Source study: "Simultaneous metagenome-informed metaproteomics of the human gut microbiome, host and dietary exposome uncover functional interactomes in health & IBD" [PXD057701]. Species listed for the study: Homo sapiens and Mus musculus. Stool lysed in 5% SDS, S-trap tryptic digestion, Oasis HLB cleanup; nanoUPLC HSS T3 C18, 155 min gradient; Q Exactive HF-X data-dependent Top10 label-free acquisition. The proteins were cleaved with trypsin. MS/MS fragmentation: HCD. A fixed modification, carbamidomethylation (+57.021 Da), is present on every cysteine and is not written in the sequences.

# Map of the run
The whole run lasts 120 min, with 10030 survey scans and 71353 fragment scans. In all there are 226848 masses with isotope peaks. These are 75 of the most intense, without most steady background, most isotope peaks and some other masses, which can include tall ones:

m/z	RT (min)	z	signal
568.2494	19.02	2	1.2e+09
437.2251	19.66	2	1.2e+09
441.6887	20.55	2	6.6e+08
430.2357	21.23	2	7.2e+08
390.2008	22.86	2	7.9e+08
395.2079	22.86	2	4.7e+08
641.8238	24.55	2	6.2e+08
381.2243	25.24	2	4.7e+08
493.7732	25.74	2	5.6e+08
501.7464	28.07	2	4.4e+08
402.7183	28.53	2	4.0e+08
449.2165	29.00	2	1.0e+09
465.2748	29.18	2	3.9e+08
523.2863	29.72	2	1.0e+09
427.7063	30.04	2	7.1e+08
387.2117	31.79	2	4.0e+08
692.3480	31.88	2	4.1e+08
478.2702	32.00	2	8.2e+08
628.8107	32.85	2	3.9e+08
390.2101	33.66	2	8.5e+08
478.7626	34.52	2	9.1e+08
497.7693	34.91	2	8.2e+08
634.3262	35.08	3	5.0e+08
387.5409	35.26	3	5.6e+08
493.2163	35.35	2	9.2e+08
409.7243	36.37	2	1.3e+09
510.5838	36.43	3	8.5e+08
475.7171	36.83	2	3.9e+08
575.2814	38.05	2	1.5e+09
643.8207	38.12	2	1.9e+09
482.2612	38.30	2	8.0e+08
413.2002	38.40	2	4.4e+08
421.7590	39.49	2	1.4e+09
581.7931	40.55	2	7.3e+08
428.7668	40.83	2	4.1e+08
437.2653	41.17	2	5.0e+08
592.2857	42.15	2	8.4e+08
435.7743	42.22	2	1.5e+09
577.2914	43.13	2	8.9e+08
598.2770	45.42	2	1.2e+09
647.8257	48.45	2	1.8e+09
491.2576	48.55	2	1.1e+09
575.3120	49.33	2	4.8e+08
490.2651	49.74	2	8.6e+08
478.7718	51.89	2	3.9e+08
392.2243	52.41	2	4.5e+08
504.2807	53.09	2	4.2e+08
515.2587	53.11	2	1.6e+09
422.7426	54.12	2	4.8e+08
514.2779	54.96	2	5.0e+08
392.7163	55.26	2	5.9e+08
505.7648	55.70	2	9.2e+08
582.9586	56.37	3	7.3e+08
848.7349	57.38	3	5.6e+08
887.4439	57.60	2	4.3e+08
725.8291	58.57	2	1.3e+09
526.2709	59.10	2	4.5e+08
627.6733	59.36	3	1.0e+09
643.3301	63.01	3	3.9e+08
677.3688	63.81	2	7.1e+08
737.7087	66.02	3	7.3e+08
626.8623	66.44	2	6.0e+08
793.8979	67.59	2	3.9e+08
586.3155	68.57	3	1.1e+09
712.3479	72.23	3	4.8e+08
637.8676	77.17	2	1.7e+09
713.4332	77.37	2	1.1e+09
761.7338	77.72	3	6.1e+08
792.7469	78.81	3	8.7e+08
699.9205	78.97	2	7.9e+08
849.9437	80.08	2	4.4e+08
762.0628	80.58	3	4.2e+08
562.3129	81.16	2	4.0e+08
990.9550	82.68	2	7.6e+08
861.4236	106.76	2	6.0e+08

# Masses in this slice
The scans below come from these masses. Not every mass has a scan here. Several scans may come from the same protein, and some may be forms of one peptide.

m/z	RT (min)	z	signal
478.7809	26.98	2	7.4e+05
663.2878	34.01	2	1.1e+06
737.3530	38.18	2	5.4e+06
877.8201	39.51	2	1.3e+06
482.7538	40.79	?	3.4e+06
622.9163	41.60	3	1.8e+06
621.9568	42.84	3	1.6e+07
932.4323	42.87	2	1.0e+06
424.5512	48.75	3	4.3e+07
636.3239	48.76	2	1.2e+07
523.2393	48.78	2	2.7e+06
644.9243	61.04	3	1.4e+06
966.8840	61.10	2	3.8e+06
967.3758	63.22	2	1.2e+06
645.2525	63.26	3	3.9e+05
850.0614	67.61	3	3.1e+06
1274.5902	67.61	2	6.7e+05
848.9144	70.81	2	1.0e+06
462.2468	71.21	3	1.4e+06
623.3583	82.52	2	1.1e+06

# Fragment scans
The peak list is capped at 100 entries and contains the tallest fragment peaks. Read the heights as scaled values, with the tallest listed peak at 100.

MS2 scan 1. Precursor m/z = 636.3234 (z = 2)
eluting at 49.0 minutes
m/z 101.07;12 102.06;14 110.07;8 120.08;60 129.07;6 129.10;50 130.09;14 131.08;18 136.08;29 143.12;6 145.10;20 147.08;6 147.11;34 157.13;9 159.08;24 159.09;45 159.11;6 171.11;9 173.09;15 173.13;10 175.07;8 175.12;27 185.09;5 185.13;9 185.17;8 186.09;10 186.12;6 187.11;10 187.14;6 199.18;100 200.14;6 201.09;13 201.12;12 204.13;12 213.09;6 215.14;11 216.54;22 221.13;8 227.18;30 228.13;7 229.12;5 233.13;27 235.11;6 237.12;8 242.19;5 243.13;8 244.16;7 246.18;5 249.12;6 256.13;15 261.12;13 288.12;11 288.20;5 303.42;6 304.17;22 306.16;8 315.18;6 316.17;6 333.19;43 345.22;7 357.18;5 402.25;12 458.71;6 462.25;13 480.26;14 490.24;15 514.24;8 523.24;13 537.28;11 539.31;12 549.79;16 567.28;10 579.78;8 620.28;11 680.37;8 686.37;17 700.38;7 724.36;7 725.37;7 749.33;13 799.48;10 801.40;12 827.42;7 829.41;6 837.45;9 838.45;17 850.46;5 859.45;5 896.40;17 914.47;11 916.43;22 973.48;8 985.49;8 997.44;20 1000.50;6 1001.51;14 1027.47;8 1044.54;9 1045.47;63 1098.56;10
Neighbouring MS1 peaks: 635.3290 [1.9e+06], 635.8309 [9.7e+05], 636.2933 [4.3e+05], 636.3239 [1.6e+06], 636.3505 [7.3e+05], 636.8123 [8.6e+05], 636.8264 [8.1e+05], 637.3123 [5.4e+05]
Fragment ions: 175.12 y1 | 288.20 y2 | 402.25 y3 | 539.31 y4 | 686.37 y5 | 801.40 y6 | 916.43 y7 | 458.71 y7^2+ | 1045.47 y8 | 523.24 y8^2+ | 579.78 y9^2+ | 227.18 b2 | 1027.47 y8-H2O | 514.24 y8-H2O^2+ | 199.18 a2 | 102.06 immonium E | 110.07 immonium H | 120.08 immonium F
Putative IDs:
* LIEDDFHNLR, almost certain

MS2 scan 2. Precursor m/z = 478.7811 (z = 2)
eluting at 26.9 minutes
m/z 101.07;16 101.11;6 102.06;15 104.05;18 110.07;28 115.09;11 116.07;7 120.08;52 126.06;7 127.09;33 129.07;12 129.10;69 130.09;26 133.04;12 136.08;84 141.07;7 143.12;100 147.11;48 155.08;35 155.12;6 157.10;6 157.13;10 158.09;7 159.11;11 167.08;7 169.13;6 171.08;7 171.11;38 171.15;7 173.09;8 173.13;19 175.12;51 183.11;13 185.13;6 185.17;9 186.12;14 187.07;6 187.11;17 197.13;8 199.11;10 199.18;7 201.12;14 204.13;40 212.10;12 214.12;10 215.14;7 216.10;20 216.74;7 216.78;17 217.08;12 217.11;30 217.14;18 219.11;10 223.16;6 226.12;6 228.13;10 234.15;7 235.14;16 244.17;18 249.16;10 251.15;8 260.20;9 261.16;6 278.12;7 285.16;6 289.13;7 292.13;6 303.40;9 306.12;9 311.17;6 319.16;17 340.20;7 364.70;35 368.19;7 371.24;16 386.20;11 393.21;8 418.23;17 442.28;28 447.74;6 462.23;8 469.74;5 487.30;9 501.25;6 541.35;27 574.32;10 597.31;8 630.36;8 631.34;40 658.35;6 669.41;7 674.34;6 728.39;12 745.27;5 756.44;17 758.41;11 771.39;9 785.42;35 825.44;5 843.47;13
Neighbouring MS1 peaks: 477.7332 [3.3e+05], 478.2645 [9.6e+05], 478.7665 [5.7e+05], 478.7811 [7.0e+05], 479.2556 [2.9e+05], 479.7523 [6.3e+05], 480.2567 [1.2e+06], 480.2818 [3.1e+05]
Fragment ions: 175.12 y1 | 371.24 y3 | 442.28 y4 | 541.35 y5 | 669.41 y6 | 756.44 y7 | 843.47 y8 | 201.12 b2 | 158.09 y1-NH3 | 183.11 b2-H2O | 173.13 a2 | 101.07 immonium Q
Putative IDs:
* LSSQVAPVR, highly likely

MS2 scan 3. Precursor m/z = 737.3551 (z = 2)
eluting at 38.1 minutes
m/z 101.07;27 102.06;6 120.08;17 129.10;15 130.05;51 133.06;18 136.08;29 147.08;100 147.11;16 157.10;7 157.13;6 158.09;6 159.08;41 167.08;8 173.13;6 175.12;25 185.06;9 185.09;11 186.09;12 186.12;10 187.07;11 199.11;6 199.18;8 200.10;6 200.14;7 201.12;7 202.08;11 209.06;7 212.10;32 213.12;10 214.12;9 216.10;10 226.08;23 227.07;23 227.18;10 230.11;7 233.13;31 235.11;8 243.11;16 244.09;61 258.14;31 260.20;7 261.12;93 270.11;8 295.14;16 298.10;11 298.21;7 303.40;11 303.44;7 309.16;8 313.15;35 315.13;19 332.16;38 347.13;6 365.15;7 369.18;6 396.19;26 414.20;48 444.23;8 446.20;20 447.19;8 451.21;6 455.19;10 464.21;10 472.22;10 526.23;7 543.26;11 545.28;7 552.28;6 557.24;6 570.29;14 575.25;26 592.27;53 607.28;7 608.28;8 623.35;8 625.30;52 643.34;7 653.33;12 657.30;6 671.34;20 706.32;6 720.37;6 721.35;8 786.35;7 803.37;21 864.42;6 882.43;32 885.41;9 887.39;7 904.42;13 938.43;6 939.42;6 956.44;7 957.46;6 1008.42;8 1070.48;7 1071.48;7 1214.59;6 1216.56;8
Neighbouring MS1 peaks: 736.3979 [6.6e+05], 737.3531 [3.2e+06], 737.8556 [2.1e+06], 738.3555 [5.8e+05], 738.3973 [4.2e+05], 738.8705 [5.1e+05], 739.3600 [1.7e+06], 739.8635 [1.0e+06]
Fragment ions: 147.08 y1 | 261.12 y2 | 332.16 y3 | 592.27 y5 | 706.32 y6 | 803.37 y7 | 904.42 y8 | 1216.56 y11 | 159.08 b2 | 258.14 b3 | 570.29 b6 | 671.34 b7 | 882.43 b9 | 130.05 y1-NH3 | 243.11 y2-H2O | 244.09 y2-NH3 | 315.13 y3-NH3 | 575.25 y5-NH3 | 786.35 y7-NH3 | 887.39 y8-NH3 | 552.28 b6-H2O | 653.33 b7-H2O | 864.42 b9-H2O | 643.34 a7 | 129.10 internal-GV-CO | 157.10 internal-GV | 158.09 internal-AN-CO | 167.08 internal-PS-H2O | 185.09 internal-PS | 186.09 internal-AN | 199.11 internal-TP | 212.10 internal-PN | 216.10 internal-SQ | 230.11 internal-QT | 235.11 internal-YA | 295.14 internal-PSQ-H2O | 309.16 internal-PNP | 313.15 internal-PSQ | 414.20 internal-PSQT | 446.20 internal-NPYA | 472.22 internal-PNPY | 543.26 internal-PNPYA | 625.30 internal-PSQTPN | 657.30 internal-PNPYAN | 101.07 immonium Q | 136.08 immonium Y
Putative IDs:
* TGVPSQTPNPYANQ, almost certain

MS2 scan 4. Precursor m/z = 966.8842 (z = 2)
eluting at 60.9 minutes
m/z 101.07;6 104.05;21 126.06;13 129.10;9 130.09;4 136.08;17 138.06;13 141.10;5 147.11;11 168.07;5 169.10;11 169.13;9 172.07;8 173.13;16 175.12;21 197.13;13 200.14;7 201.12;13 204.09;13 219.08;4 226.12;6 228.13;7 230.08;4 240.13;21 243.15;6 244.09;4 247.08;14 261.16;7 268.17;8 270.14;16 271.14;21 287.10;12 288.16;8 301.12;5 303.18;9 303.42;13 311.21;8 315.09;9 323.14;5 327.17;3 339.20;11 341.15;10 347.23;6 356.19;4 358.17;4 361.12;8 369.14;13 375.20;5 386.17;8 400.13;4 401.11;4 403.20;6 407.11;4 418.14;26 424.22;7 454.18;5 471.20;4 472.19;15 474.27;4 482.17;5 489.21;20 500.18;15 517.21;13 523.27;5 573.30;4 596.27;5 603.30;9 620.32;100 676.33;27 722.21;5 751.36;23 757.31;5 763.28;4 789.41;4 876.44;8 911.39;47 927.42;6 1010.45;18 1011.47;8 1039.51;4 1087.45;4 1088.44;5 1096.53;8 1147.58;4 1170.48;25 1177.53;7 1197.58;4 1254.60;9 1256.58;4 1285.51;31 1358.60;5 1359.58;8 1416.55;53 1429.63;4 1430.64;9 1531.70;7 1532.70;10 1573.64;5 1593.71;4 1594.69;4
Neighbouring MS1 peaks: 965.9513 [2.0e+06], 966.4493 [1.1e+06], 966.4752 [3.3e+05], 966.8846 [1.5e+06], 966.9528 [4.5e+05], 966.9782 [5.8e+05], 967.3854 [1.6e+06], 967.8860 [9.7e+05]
Fragment ions: 175.12 y1 | 303.18 y2 | 523.27 y4 | 620.32 y5 | 751.36 y6 | 911.39 y7 | 1010.45 y8 | 1170.48 y9 | 1285.51 y10 | 1416.55 y11 | 247.08 b2 | 361.12 b3 | 418.14 b4 | 517.21 b5 | 763.28 b7 | 400.13 b4-H2O | 401.11 b4-NH3 | 500.18 b5-NH3 | 219.08 a2 | 489.21 a5 | 172.07 internal-NG | 230.08 internal-DN | 271.14 internal-NGV | 287.10 internal-DNG | 386.17 internal-DNGV | 407.11 internal-MDC | 101.07 immonium Q | 104.05 immonium M | 136.08 immonium Y
Putative IDs:
* MDNGVMDCVCMPGYQR, almost certain

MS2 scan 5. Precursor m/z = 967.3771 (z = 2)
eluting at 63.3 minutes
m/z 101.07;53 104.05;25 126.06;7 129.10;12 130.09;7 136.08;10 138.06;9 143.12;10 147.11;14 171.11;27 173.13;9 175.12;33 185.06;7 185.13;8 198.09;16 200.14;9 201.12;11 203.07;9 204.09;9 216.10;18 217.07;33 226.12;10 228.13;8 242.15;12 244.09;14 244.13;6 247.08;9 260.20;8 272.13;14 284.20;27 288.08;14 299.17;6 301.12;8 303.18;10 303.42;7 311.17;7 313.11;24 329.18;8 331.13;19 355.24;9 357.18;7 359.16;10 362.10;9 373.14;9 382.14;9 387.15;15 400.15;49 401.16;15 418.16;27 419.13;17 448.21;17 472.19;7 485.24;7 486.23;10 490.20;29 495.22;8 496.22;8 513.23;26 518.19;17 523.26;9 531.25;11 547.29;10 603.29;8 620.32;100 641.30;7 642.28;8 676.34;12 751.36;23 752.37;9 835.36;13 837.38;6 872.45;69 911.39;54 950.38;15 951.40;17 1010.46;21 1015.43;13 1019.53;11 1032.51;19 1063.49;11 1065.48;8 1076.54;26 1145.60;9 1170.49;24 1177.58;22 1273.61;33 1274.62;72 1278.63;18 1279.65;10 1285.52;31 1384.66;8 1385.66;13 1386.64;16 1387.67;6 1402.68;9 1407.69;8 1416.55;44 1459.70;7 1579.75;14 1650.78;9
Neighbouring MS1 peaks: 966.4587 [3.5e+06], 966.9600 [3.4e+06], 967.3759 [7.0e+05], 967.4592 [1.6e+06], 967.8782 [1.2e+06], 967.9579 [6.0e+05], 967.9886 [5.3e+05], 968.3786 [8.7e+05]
Compared with scan 4, the neutral mass is about 0.99 Da heavier. Recurring here: that scan's y4, y5, y6, y7, y8, y9, y10 and y11. Moved by the same mass: scan 4's b3 to 362.10, b4 to 419.13, b5 to 518.19.
Fragment ions: 175.12 y1 | 303.18 y2 | 523.26 y4 | 620.32 y5 | 751.36 y6 | 911.39 y7 | 1010.46 y8 | 1170.49 y9 | 1285.52 y10 | 1416.55 y11 | 247.08 b2 | 362.10 b3 | 419.13 b4 | 518.19 b5 | 603.29 y5-NH3 | 490.20 a5 | 272.13 internal-N(deam)GV | 288.08 internal-DN(deam)G | 387.15 internal-DN(deam)GV | 101.07 immonium Q | 104.05 immonium M | 136.08 immonium Y
Putative IDs:
* MDN(deam)GVMDCVCMPGYQR, almost certain

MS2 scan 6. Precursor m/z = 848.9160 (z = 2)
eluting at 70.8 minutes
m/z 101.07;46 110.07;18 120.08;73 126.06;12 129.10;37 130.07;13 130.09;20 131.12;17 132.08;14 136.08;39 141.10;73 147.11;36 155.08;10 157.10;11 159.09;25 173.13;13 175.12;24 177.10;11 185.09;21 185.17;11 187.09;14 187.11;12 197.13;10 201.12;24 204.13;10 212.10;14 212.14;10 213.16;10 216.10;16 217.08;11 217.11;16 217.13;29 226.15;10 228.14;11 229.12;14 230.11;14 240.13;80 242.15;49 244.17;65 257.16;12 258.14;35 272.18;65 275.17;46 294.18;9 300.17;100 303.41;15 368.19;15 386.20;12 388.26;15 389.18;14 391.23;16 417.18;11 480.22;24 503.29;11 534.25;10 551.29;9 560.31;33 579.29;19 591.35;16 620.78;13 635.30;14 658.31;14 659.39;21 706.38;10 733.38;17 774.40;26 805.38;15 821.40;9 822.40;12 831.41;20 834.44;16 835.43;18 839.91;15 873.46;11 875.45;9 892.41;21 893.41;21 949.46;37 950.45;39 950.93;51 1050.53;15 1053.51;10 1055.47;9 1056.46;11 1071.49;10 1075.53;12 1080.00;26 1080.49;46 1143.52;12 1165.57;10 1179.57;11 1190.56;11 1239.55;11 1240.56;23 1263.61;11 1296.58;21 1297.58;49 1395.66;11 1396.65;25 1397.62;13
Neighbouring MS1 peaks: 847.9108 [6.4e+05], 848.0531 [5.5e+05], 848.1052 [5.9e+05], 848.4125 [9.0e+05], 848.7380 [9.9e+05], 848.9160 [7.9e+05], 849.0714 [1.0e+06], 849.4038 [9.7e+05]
Fragment ions: 147.11 y1 | 244.17 y2 | 391.23 y3 | 591.35 y5 | 706.38 y6 | 821.40 y7 | 949.46 y9 | 230.11 b2 | 805.38 b8 | 129.10 y1-H2O | 130.09 y1-NH3 | 226.15 y2-H2O | 212.10 b2-H2O | 417.18 b4-NH3 | 101.07 a1 | 839.91 prec-H2O^2+ | 120.08 immonium F
Putative IDs:
* QTGFSNLGADN(deam)SIFPK, almost certain

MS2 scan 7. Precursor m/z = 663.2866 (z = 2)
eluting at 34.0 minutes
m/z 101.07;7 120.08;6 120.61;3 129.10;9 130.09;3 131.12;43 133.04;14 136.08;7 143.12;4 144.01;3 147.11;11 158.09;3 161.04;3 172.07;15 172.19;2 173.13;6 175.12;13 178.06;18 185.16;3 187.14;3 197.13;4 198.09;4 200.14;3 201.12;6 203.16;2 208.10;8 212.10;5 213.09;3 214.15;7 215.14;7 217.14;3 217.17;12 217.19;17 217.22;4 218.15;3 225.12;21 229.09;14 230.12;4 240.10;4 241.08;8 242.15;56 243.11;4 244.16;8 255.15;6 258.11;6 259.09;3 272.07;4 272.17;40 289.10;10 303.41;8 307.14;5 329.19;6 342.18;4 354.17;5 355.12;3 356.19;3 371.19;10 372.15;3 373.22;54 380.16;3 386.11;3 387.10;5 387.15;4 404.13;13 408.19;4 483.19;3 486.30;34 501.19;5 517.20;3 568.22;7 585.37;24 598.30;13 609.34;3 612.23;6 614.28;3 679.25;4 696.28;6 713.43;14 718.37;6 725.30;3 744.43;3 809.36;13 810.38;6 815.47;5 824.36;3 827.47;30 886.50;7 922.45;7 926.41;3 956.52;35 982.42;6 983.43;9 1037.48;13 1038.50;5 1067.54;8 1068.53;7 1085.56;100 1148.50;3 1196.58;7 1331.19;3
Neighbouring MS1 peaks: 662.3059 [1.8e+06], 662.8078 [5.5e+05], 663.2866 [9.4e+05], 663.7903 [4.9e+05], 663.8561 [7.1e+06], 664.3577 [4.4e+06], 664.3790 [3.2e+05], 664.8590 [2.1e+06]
Fragment ions: 147.11 y1 | 307.14 y2 | 408.19 y3 | 568.22 y4 | 696.28 y5 | 809.36 y6 | 922.45 y7 | 1037.48 y8 | 289.10 b2 | 404.13 b3 | 517.20 b4 | 129.10 y1-H2O | 130.09 y1-NH3 | 679.25 y5-NH3 | 1148.50 y9-NH3 | 272.07 b2-NH3 | 386.11 b3-H2O | 387.10 b3-NH3 | 133.04 a1 | 101.07 immonium Q
Putative IDs:
* CQDILQCTCK, highly likely

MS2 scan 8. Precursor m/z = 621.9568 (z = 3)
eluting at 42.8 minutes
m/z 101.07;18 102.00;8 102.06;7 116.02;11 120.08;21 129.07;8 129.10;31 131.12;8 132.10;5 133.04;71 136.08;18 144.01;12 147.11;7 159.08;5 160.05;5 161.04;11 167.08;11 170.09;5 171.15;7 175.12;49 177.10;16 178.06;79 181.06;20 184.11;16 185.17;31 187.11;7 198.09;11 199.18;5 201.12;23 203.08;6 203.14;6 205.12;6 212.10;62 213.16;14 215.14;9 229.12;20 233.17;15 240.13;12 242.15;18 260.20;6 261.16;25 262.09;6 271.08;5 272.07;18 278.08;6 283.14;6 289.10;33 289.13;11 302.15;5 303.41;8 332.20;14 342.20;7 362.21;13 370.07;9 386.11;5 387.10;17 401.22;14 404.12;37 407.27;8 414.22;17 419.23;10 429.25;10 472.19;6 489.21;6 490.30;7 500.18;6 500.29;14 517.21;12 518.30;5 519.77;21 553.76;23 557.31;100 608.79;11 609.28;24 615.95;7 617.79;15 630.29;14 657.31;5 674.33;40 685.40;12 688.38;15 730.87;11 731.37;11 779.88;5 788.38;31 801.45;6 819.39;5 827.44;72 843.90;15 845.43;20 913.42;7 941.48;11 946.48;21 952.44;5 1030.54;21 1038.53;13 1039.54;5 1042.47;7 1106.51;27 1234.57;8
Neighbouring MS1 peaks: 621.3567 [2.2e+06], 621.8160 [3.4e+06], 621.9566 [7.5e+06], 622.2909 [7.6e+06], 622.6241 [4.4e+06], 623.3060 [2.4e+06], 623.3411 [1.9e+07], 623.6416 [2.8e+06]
Compared with scan 7, the neutral mass is about 538.29 Da heavier. Shared peaks include that scan's b2, b3 and b4. Moved by the same mass: that scan's y1 to 685.40 (y6 here), y2 to 845.43 (y7 here), y3 to 946.48 (y8 here), y4 to 1106.51 (y9 here), y5 to 1234.57 (y10 here).
Fragment ions: 175.12 y1 | 557.31 y5 | 685.40 y6 | 845.43 y7 | 946.48 y8 | 1106.51 y9 | 553.76 y9^2+ | 1234.57 y10 | 617.79 y10^2+ | 674.33 y11^2+ | 730.87 y12^2+ | 788.38 y13^2+ | 289.10 b2 | 404.12 b3 | 517.21 b4 | 630.29 b5 | 608.79 y10-H2O^2+ | 609.28 y10-NH3^2+ | 843.90 y14-NH3^2+ | 271.08 b2-H2O | 272.07 b2-NH3 | 386.11 b3-H2O | 387.10 b3-NH3 | 500.18 b4-NH3 | 133.04 a1 | 489.21 a4 | 615.95 prec-H2O^3+ | 342.20 internal-DIL | 101.07 immonium Q | 731.37 y12^2+ isotope
Putative IDs:
* CQDILQCTCKPGLDR, almost certain

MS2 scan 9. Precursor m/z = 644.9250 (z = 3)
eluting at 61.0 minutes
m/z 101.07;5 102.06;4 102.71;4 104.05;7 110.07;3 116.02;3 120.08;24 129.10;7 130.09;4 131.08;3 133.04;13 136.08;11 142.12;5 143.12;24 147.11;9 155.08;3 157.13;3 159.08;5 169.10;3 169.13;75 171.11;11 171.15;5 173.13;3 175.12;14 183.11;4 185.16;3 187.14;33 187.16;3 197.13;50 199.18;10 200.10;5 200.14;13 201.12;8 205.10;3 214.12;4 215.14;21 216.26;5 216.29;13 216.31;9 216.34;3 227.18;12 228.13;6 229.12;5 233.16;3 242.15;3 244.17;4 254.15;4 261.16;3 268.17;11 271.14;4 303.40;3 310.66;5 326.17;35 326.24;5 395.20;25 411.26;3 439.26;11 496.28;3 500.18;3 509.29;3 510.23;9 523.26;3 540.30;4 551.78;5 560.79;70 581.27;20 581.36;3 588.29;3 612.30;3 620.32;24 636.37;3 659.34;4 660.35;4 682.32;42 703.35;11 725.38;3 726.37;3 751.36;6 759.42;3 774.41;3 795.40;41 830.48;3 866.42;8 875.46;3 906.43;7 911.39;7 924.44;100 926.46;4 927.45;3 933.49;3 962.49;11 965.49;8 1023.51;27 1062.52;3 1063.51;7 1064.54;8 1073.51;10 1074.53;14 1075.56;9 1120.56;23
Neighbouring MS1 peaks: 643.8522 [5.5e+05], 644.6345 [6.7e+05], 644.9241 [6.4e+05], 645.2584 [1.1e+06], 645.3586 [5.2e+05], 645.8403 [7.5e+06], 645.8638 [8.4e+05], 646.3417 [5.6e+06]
Same neutral mass as scan 4, in a different charge state and at about the same time. The peaks in common include that scan's y1, y4, y5, y6 and y7.
Fragment ions: 175.12 y1 | 523.26 y4 | 620.32 y5 | 310.66 y5^2+ | 751.36 y6 | 911.39 y7 | 500.18 b5-NH3 | 101.07 immonium Q | 104.05 immonium M | 133.04 immonium C(cam) | 136.08 immonium Y
Putative IDs:
* MDNGVMDCVCMPGYQR, about even

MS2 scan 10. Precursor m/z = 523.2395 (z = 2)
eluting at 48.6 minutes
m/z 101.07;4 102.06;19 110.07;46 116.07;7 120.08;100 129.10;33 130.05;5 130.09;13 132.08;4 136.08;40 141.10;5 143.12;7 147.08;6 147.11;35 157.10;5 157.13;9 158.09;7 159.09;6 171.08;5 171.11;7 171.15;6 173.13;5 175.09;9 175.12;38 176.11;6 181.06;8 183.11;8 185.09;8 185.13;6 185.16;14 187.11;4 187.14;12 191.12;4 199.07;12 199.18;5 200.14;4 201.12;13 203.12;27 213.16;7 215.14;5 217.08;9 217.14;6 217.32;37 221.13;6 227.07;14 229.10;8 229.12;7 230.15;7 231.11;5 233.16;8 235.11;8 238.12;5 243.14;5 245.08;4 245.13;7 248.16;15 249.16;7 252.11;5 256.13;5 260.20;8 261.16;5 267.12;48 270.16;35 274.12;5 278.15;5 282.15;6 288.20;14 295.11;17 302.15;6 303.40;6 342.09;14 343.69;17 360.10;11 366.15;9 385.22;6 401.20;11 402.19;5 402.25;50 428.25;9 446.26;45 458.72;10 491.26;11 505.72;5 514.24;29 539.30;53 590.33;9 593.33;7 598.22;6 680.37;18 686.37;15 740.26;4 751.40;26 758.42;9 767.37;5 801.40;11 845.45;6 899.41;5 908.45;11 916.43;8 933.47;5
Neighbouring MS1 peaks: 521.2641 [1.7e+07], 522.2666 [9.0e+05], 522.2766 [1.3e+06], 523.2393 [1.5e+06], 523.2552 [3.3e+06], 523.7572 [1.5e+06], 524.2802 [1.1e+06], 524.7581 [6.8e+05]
Compared with scan 1, this peptide measures about 226.17 Da lighter. The two peak together, so the shorter may have broken off the longer in the ion source. The peaks in common include that scan's y1, y2, y3, y4, y5, y6, y7 and y7^2+.
Fragment ions: 175.12 y1 | 288.20 y2 | 402.25 y3 | 539.30 y4 | 270.16 y4^2+ | 686.37 y5 | 343.69 y5^2+ | 801.40 y6 | 401.20 y6^2+ | 916.43 y7 | 458.72 y7^2+ | 245.08 b2 | 360.10 b3 | 158.09 y1-NH3 | 385.22 y3-NH3 | 899.41 y7-NH3 | 227.07 b2-H2O | 342.09 b3-H2O | 740.26 b6-H2O | 102.06 a1 | 217.08 a2 | 514.24 prec-H2O^2+ | 252.11 internal-HN | 110.07 immonium H | 120.08 immonium F
Putative IDs:
* EDDFHNLR, almost certain

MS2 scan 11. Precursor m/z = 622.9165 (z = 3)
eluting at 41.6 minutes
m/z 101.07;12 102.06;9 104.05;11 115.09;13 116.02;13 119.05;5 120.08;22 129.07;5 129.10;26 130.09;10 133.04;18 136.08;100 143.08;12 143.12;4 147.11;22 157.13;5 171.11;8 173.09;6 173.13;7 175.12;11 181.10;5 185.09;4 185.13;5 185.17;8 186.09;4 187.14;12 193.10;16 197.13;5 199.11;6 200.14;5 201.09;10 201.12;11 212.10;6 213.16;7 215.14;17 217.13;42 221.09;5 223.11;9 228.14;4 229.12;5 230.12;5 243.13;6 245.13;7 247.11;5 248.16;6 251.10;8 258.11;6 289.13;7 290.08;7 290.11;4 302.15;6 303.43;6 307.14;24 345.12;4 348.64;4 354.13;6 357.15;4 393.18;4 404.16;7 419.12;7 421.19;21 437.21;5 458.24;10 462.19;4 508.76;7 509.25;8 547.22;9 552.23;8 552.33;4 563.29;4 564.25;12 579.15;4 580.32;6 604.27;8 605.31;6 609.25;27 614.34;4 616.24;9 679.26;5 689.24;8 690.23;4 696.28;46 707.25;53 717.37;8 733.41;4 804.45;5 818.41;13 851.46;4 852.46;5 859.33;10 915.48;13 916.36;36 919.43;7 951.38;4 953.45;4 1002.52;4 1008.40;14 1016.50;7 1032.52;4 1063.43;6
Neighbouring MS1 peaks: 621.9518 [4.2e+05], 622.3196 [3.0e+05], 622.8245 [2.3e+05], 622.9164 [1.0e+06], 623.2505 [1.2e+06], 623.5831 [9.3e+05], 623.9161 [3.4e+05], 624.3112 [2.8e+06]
Fragment ions: 147.11 y1 | 307.14 y2 | 421.19 y3 | 552.23 y4 | 609.25 y5 | 696.28 y6 | 348.64 y6^2+ | 916.36 y8 | 1063.43 y9 | 289.13 b2 | 547.22 b4 | 707.25 b5 | 354.13 b5^2+ | 1008.40 b8 | 129.10 y1-H2O | 130.09 y1-NH3 | 290.11 y2-NH3 | 404.16 y3-NH3 | 679.26 y6-NH3 | 689.24 b5-H2O | 690.23 b5-NH3 | 345.12 b5-H2O^2+ | 193.10 internal-GY-CO | 217.13 internal-PF-CO | 221.09 internal-GY | 223.11 internal-YS-CO | 245.13 internal-PF | 251.10 internal-YS | 290.08 internal-CE | 302.15 internal-PFG | 419.12 internal-CEE | 579.15 internal-CEEC | 102.06 immonium E | 104.05 immonium M | 120.08 immonium F | 133.04 immonium C(cam) | 136.08 immonium Y
Putative IDs:
* KCEECPFGYSGMNCK, almost certain

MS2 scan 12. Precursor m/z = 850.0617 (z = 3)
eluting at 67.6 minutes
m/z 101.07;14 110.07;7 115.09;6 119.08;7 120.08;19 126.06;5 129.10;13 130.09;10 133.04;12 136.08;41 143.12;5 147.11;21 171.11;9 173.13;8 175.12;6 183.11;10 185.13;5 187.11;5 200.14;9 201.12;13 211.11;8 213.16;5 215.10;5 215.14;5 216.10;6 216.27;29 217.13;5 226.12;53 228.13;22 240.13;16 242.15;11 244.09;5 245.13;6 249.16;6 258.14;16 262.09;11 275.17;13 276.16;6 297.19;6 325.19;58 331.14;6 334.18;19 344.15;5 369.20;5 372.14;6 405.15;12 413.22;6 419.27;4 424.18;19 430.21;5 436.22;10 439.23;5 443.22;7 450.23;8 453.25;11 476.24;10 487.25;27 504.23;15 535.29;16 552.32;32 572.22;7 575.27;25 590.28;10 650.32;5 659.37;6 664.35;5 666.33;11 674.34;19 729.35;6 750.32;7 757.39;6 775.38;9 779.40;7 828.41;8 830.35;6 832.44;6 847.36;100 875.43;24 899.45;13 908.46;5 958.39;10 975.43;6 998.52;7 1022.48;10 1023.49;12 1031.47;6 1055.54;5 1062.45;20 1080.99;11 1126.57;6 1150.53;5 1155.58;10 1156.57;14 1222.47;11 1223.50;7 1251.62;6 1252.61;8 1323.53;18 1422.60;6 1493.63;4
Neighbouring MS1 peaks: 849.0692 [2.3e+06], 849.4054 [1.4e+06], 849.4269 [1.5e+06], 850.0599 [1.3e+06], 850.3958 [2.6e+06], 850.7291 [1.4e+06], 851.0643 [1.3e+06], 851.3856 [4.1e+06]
Fragment ions: 147.11 y1 | 276.16 y2 | 476.24 y4 | 590.28 y5 | 750.32 y6 | 847.36 y7 | 424.18 y7^2+ | 975.43 y8 | 1062.45 y9 | 1222.47 y10 | 1323.53 y11 | 1422.60 y12 | 1493.63 y13 | 228.13 b2 | 325.19 b3 | 453.25 b4 | 552.32 b5 | 1055.54 b9 | 1126.57 b10 | 129.10 y1-H2O | 130.09 y1-NH3 | 258.14 y2-H2O | 958.39 y8-NH3 | 211.11 b2-NH3 | 436.22 b4-NH3 | 535.29 b5-NH3 | 200.14 a2 | 297.19 a3 | 331.14 internal-CVA | 372.14 internal-PCN | 430.21 internal-CVAV | 439.23 internal-NPQV | 504.23 internal-VPFC | 572.22 internal-PCNAE | 575.27 internal-PFCVA | 674.34 internal-PFCVAV | 101.07 immonium Q | 120.08 immonium F | 133.04 immonium C(cam)
Putative IDs:
* LNPQVPFCVAVTCSQPCNAEEK, almost certain

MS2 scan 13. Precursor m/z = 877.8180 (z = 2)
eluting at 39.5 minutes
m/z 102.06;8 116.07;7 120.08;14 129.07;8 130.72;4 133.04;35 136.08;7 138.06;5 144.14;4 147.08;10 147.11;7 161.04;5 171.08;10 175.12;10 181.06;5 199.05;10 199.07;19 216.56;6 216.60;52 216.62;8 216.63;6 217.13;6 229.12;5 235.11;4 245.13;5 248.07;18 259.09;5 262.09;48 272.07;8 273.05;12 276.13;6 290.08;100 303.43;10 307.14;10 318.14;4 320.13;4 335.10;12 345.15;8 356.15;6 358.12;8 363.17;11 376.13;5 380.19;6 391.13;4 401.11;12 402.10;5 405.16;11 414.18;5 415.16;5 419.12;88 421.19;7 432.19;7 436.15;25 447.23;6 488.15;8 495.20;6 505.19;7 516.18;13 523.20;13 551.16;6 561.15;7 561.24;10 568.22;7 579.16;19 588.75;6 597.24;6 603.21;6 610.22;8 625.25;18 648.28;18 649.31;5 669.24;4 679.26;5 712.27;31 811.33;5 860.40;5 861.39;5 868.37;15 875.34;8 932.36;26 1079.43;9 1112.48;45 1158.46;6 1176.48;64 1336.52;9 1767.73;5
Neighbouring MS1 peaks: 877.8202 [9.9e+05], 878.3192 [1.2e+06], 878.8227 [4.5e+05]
Relative to scan 11, this peptide measures about 112.11 Da lighter. Recurring here: scan 11's y1, y2 and y3.
Fragment ions: 147.11 y1 | 307.14 y2 | 421.19 y3 | 568.22 y4 | 625.25 y5 | 712.27 y6 | 875.34 y7 | 932.36 y8 | 1079.43 y9 | 1176.48 y10 | 588.75 y10^2+ | 1336.52 y11 | 290.08 b2 | 419.12 b3 | 579.16 b4 | 561.24 y5-CH4SO | 648.28 y6-CH4SO | 868.37 y8-CH4SO | 1112.48 y10-CH4SO | 1158.46 y10-H2O | 272.07 b2-H2O | 401.11 b3-H2O | 561.15 b4-H2O | 133.04 a1 | 262.09 a2 | 391.13 a3 | 551.16 a4 | 217.13 internal-PF-CO | 245.13 internal-PF | 259.09 internal-EE | 405.16 internal-CPF | 516.18 internal-EECP | 102.06 immonium E | 120.08 immonium F | 136.08 immonium Y
Putative IDs:
* CEECPFGYSGM(ox)NCK, almost certain

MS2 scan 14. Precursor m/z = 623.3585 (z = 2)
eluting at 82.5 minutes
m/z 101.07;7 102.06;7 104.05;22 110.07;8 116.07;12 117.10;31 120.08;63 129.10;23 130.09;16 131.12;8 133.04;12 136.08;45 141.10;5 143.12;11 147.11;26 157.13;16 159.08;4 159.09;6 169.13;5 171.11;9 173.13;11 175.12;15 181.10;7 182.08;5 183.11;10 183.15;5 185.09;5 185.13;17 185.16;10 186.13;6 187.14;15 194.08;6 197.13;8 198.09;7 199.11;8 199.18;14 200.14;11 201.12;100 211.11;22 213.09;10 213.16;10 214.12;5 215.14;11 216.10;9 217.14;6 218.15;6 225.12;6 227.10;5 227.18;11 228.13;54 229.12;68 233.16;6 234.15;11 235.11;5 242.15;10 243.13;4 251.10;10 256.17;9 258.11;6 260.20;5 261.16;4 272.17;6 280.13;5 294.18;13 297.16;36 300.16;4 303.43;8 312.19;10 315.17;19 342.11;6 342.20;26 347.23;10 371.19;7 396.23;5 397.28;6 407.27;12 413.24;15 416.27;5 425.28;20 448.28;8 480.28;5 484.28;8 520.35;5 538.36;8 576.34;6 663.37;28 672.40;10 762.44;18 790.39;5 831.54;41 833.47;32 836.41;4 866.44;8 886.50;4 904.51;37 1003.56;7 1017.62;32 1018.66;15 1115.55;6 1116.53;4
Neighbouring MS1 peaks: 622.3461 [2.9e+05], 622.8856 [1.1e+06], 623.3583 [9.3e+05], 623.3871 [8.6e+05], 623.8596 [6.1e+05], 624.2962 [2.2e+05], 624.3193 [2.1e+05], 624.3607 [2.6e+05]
Fragment ions: 147.11 y1 | 234.15 y2 | 347.23 y3 | 448.28 y4 | 576.34 y5 | 663.37 y6 | 762.44 y7 | 833.47 y8 | 904.51 y9 | 229.12 b2 | 342.20 b3 | 413.24 b4 | 484.28 b5 | 129.10 y1-H2O | 130.09 y1-NH3 | 886.50 y9-H2O | 211.11 b2-H2O | 201.12 a2 | 242.15 internal-AAV | 256.17 internal-LAA | 297.16 internal-VSQ-H2O | 315.17 internal-VSQ | 101.07 immonium Q
Putative IDs:
* DILAAVSQTLSK, almost certain

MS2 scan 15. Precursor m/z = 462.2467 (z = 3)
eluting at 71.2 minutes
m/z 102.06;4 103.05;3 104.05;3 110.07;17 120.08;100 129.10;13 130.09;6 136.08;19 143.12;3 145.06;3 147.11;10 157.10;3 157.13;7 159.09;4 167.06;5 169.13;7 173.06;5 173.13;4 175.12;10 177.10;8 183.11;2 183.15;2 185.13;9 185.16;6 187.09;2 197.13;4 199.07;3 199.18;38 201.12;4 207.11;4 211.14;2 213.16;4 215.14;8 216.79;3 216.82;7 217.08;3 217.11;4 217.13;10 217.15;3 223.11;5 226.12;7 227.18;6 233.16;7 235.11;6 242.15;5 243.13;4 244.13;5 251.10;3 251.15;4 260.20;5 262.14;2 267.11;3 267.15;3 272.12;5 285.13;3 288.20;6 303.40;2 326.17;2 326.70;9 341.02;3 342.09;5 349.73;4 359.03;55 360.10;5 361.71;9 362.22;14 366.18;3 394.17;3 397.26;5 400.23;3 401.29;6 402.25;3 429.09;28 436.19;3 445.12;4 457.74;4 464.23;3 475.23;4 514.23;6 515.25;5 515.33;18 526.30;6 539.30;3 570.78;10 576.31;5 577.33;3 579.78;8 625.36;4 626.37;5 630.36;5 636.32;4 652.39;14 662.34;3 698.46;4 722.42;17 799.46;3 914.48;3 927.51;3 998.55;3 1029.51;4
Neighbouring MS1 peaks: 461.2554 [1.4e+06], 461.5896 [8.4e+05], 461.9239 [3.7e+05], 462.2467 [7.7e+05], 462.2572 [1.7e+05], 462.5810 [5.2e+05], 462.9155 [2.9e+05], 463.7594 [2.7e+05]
Against scan 1, the neutral mass is about 113.09 Da heavier. Recurring here: that scan's b2. Shifted by that mass: scan 1's y1 to 288.20 (y2 here), y2 to 401.29 (y3 here), y3 to 515.33 (y4 here), y4 to 652.39 (y5 here), y5 to 799.46 (y6 here).
Fragment ions: 288.20 y2 | 401.29 y3 | 515.33 y4 | 652.39 y5 | 326.70 y5^2+ | 799.46 y6 | 400.23 y6^2+ | 914.48 y7 | 457.74 y7^2+ | 1029.51 y8 | 515.25 y8^2+ | 579.78 y9^2+ | 636.32 y10^2+ | 227.18 b2 | 570.78 y9-H2O^2+ | 199.18 a2 | 342.09 internal-EDD-H2O | 360.10 internal-EDD | 102.06 immonium E | 110.07 immonium H | 120.08 immonium F
Putative IDs:
* LIEDDFHNLRL, almost certain

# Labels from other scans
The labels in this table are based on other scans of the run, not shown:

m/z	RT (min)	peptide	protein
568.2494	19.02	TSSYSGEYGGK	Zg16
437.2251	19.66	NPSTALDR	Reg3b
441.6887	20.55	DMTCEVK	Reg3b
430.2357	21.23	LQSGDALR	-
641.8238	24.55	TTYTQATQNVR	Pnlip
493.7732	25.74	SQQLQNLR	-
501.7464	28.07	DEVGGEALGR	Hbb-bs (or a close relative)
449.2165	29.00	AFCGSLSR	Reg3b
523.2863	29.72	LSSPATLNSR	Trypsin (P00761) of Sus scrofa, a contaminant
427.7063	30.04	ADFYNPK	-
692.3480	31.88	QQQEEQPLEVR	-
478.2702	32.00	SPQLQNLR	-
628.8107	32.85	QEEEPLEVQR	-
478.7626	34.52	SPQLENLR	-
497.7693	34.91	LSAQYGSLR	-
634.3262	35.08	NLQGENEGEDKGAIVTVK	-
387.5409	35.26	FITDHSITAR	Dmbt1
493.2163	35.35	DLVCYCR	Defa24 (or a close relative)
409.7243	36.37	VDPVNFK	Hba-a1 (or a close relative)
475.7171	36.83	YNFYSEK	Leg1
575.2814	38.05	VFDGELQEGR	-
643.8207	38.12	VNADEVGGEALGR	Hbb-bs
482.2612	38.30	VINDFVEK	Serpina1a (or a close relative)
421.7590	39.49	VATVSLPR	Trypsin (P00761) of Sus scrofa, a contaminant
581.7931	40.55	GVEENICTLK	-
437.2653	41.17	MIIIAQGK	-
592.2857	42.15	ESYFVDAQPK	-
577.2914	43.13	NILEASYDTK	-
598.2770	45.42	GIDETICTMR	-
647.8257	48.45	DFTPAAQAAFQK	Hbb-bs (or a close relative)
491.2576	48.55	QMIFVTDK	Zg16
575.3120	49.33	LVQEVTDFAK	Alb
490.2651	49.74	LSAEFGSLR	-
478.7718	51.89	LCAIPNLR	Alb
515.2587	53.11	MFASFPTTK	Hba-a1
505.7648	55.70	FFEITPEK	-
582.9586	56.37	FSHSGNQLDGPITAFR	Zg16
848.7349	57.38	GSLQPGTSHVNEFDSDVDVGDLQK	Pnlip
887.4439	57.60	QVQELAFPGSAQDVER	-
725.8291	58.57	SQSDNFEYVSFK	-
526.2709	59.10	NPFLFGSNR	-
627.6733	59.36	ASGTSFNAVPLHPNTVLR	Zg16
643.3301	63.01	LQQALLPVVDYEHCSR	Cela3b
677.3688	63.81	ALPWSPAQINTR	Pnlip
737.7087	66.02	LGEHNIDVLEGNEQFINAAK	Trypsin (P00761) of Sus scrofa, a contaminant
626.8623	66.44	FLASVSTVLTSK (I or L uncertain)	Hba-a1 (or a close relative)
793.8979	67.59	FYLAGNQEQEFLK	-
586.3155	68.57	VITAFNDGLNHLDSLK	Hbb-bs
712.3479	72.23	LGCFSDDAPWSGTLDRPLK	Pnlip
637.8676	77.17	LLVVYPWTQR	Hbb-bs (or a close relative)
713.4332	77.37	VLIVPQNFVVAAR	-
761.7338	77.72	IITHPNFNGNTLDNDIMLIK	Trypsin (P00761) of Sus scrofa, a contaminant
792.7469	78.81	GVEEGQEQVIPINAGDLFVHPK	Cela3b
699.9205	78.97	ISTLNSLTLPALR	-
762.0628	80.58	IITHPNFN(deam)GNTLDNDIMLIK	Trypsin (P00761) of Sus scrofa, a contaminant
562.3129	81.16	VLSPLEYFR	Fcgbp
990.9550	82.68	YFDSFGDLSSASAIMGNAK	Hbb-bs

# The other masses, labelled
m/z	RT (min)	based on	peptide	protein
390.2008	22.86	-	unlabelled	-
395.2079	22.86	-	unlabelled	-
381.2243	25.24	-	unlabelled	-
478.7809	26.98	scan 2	LSSQVAPVR	Entpd8
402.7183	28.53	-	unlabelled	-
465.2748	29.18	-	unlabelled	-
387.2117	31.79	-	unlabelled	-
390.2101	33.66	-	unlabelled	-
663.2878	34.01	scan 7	CQDILQCTCK	Muc13
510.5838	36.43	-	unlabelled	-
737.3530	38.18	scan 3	TGVPSQTPNPYANQ	Muc13
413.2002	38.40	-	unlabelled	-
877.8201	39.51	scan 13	CEECPFGYSGM(ox)NCK	Muc13
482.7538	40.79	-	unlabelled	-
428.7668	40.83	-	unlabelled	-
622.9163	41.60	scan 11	KCEECPFGYSGMNCK	Muc13
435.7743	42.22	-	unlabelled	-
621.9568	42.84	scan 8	CQDILQCTCKPGLDR	Muc13
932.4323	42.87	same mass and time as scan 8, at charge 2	CQDILQCTCKPGLDR	Muc13
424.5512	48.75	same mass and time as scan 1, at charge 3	LIEDDFHNLR	Muc13
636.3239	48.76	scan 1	LIEDDFHNLR	Muc13
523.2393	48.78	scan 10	EDDFHNLR	Muc13
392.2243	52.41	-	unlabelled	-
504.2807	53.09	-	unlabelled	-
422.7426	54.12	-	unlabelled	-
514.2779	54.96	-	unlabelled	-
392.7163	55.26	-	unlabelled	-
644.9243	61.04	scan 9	MDNGVMDCVCMPGYQR (uncertain)	Muc13, if the peptide is right
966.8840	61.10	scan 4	MDNGVMDCVCMPGYQR	Muc13
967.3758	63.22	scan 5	MDN(deam)GVMDCVCMPGYQR	Muc13
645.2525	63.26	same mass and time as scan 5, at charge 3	MDN(deam)GVMDCVCMPGYQR	Muc13
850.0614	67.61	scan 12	LNPQVPFCVAVTCSQPCNAEEK	Muc13
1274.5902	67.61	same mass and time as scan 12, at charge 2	LNPQVPFCVAVTCSQPCNAEEK	Muc13
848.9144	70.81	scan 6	QTGFSNLGADN(deam)SIFPK	Muc13
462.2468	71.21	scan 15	LIEDDFHNLRL	Muc13
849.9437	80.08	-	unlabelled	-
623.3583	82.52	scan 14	DILAAVSQTLSK	Entpd8
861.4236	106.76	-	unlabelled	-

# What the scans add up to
- Scans 1, 3, 4, 5, 6, 7, 8, 10, 11, 12, 13 and 15: 11 peptides of Mucin-13 (Muc13, P19467, Mus musculus). These scans cover residues 402-438, 444-459, 465-479, 522-532, 534-549 and 552-565 of its 573 residues. Scan 9 may belong here too.
- Scans 2 and 14: 2 peptides of Ectonucleoside triphosphate diphosphohydrolase 8 (Entpd8, Q8K0L2, Mus musculus). These scans cover residues 141-152 and 264-272 of its 497 residues.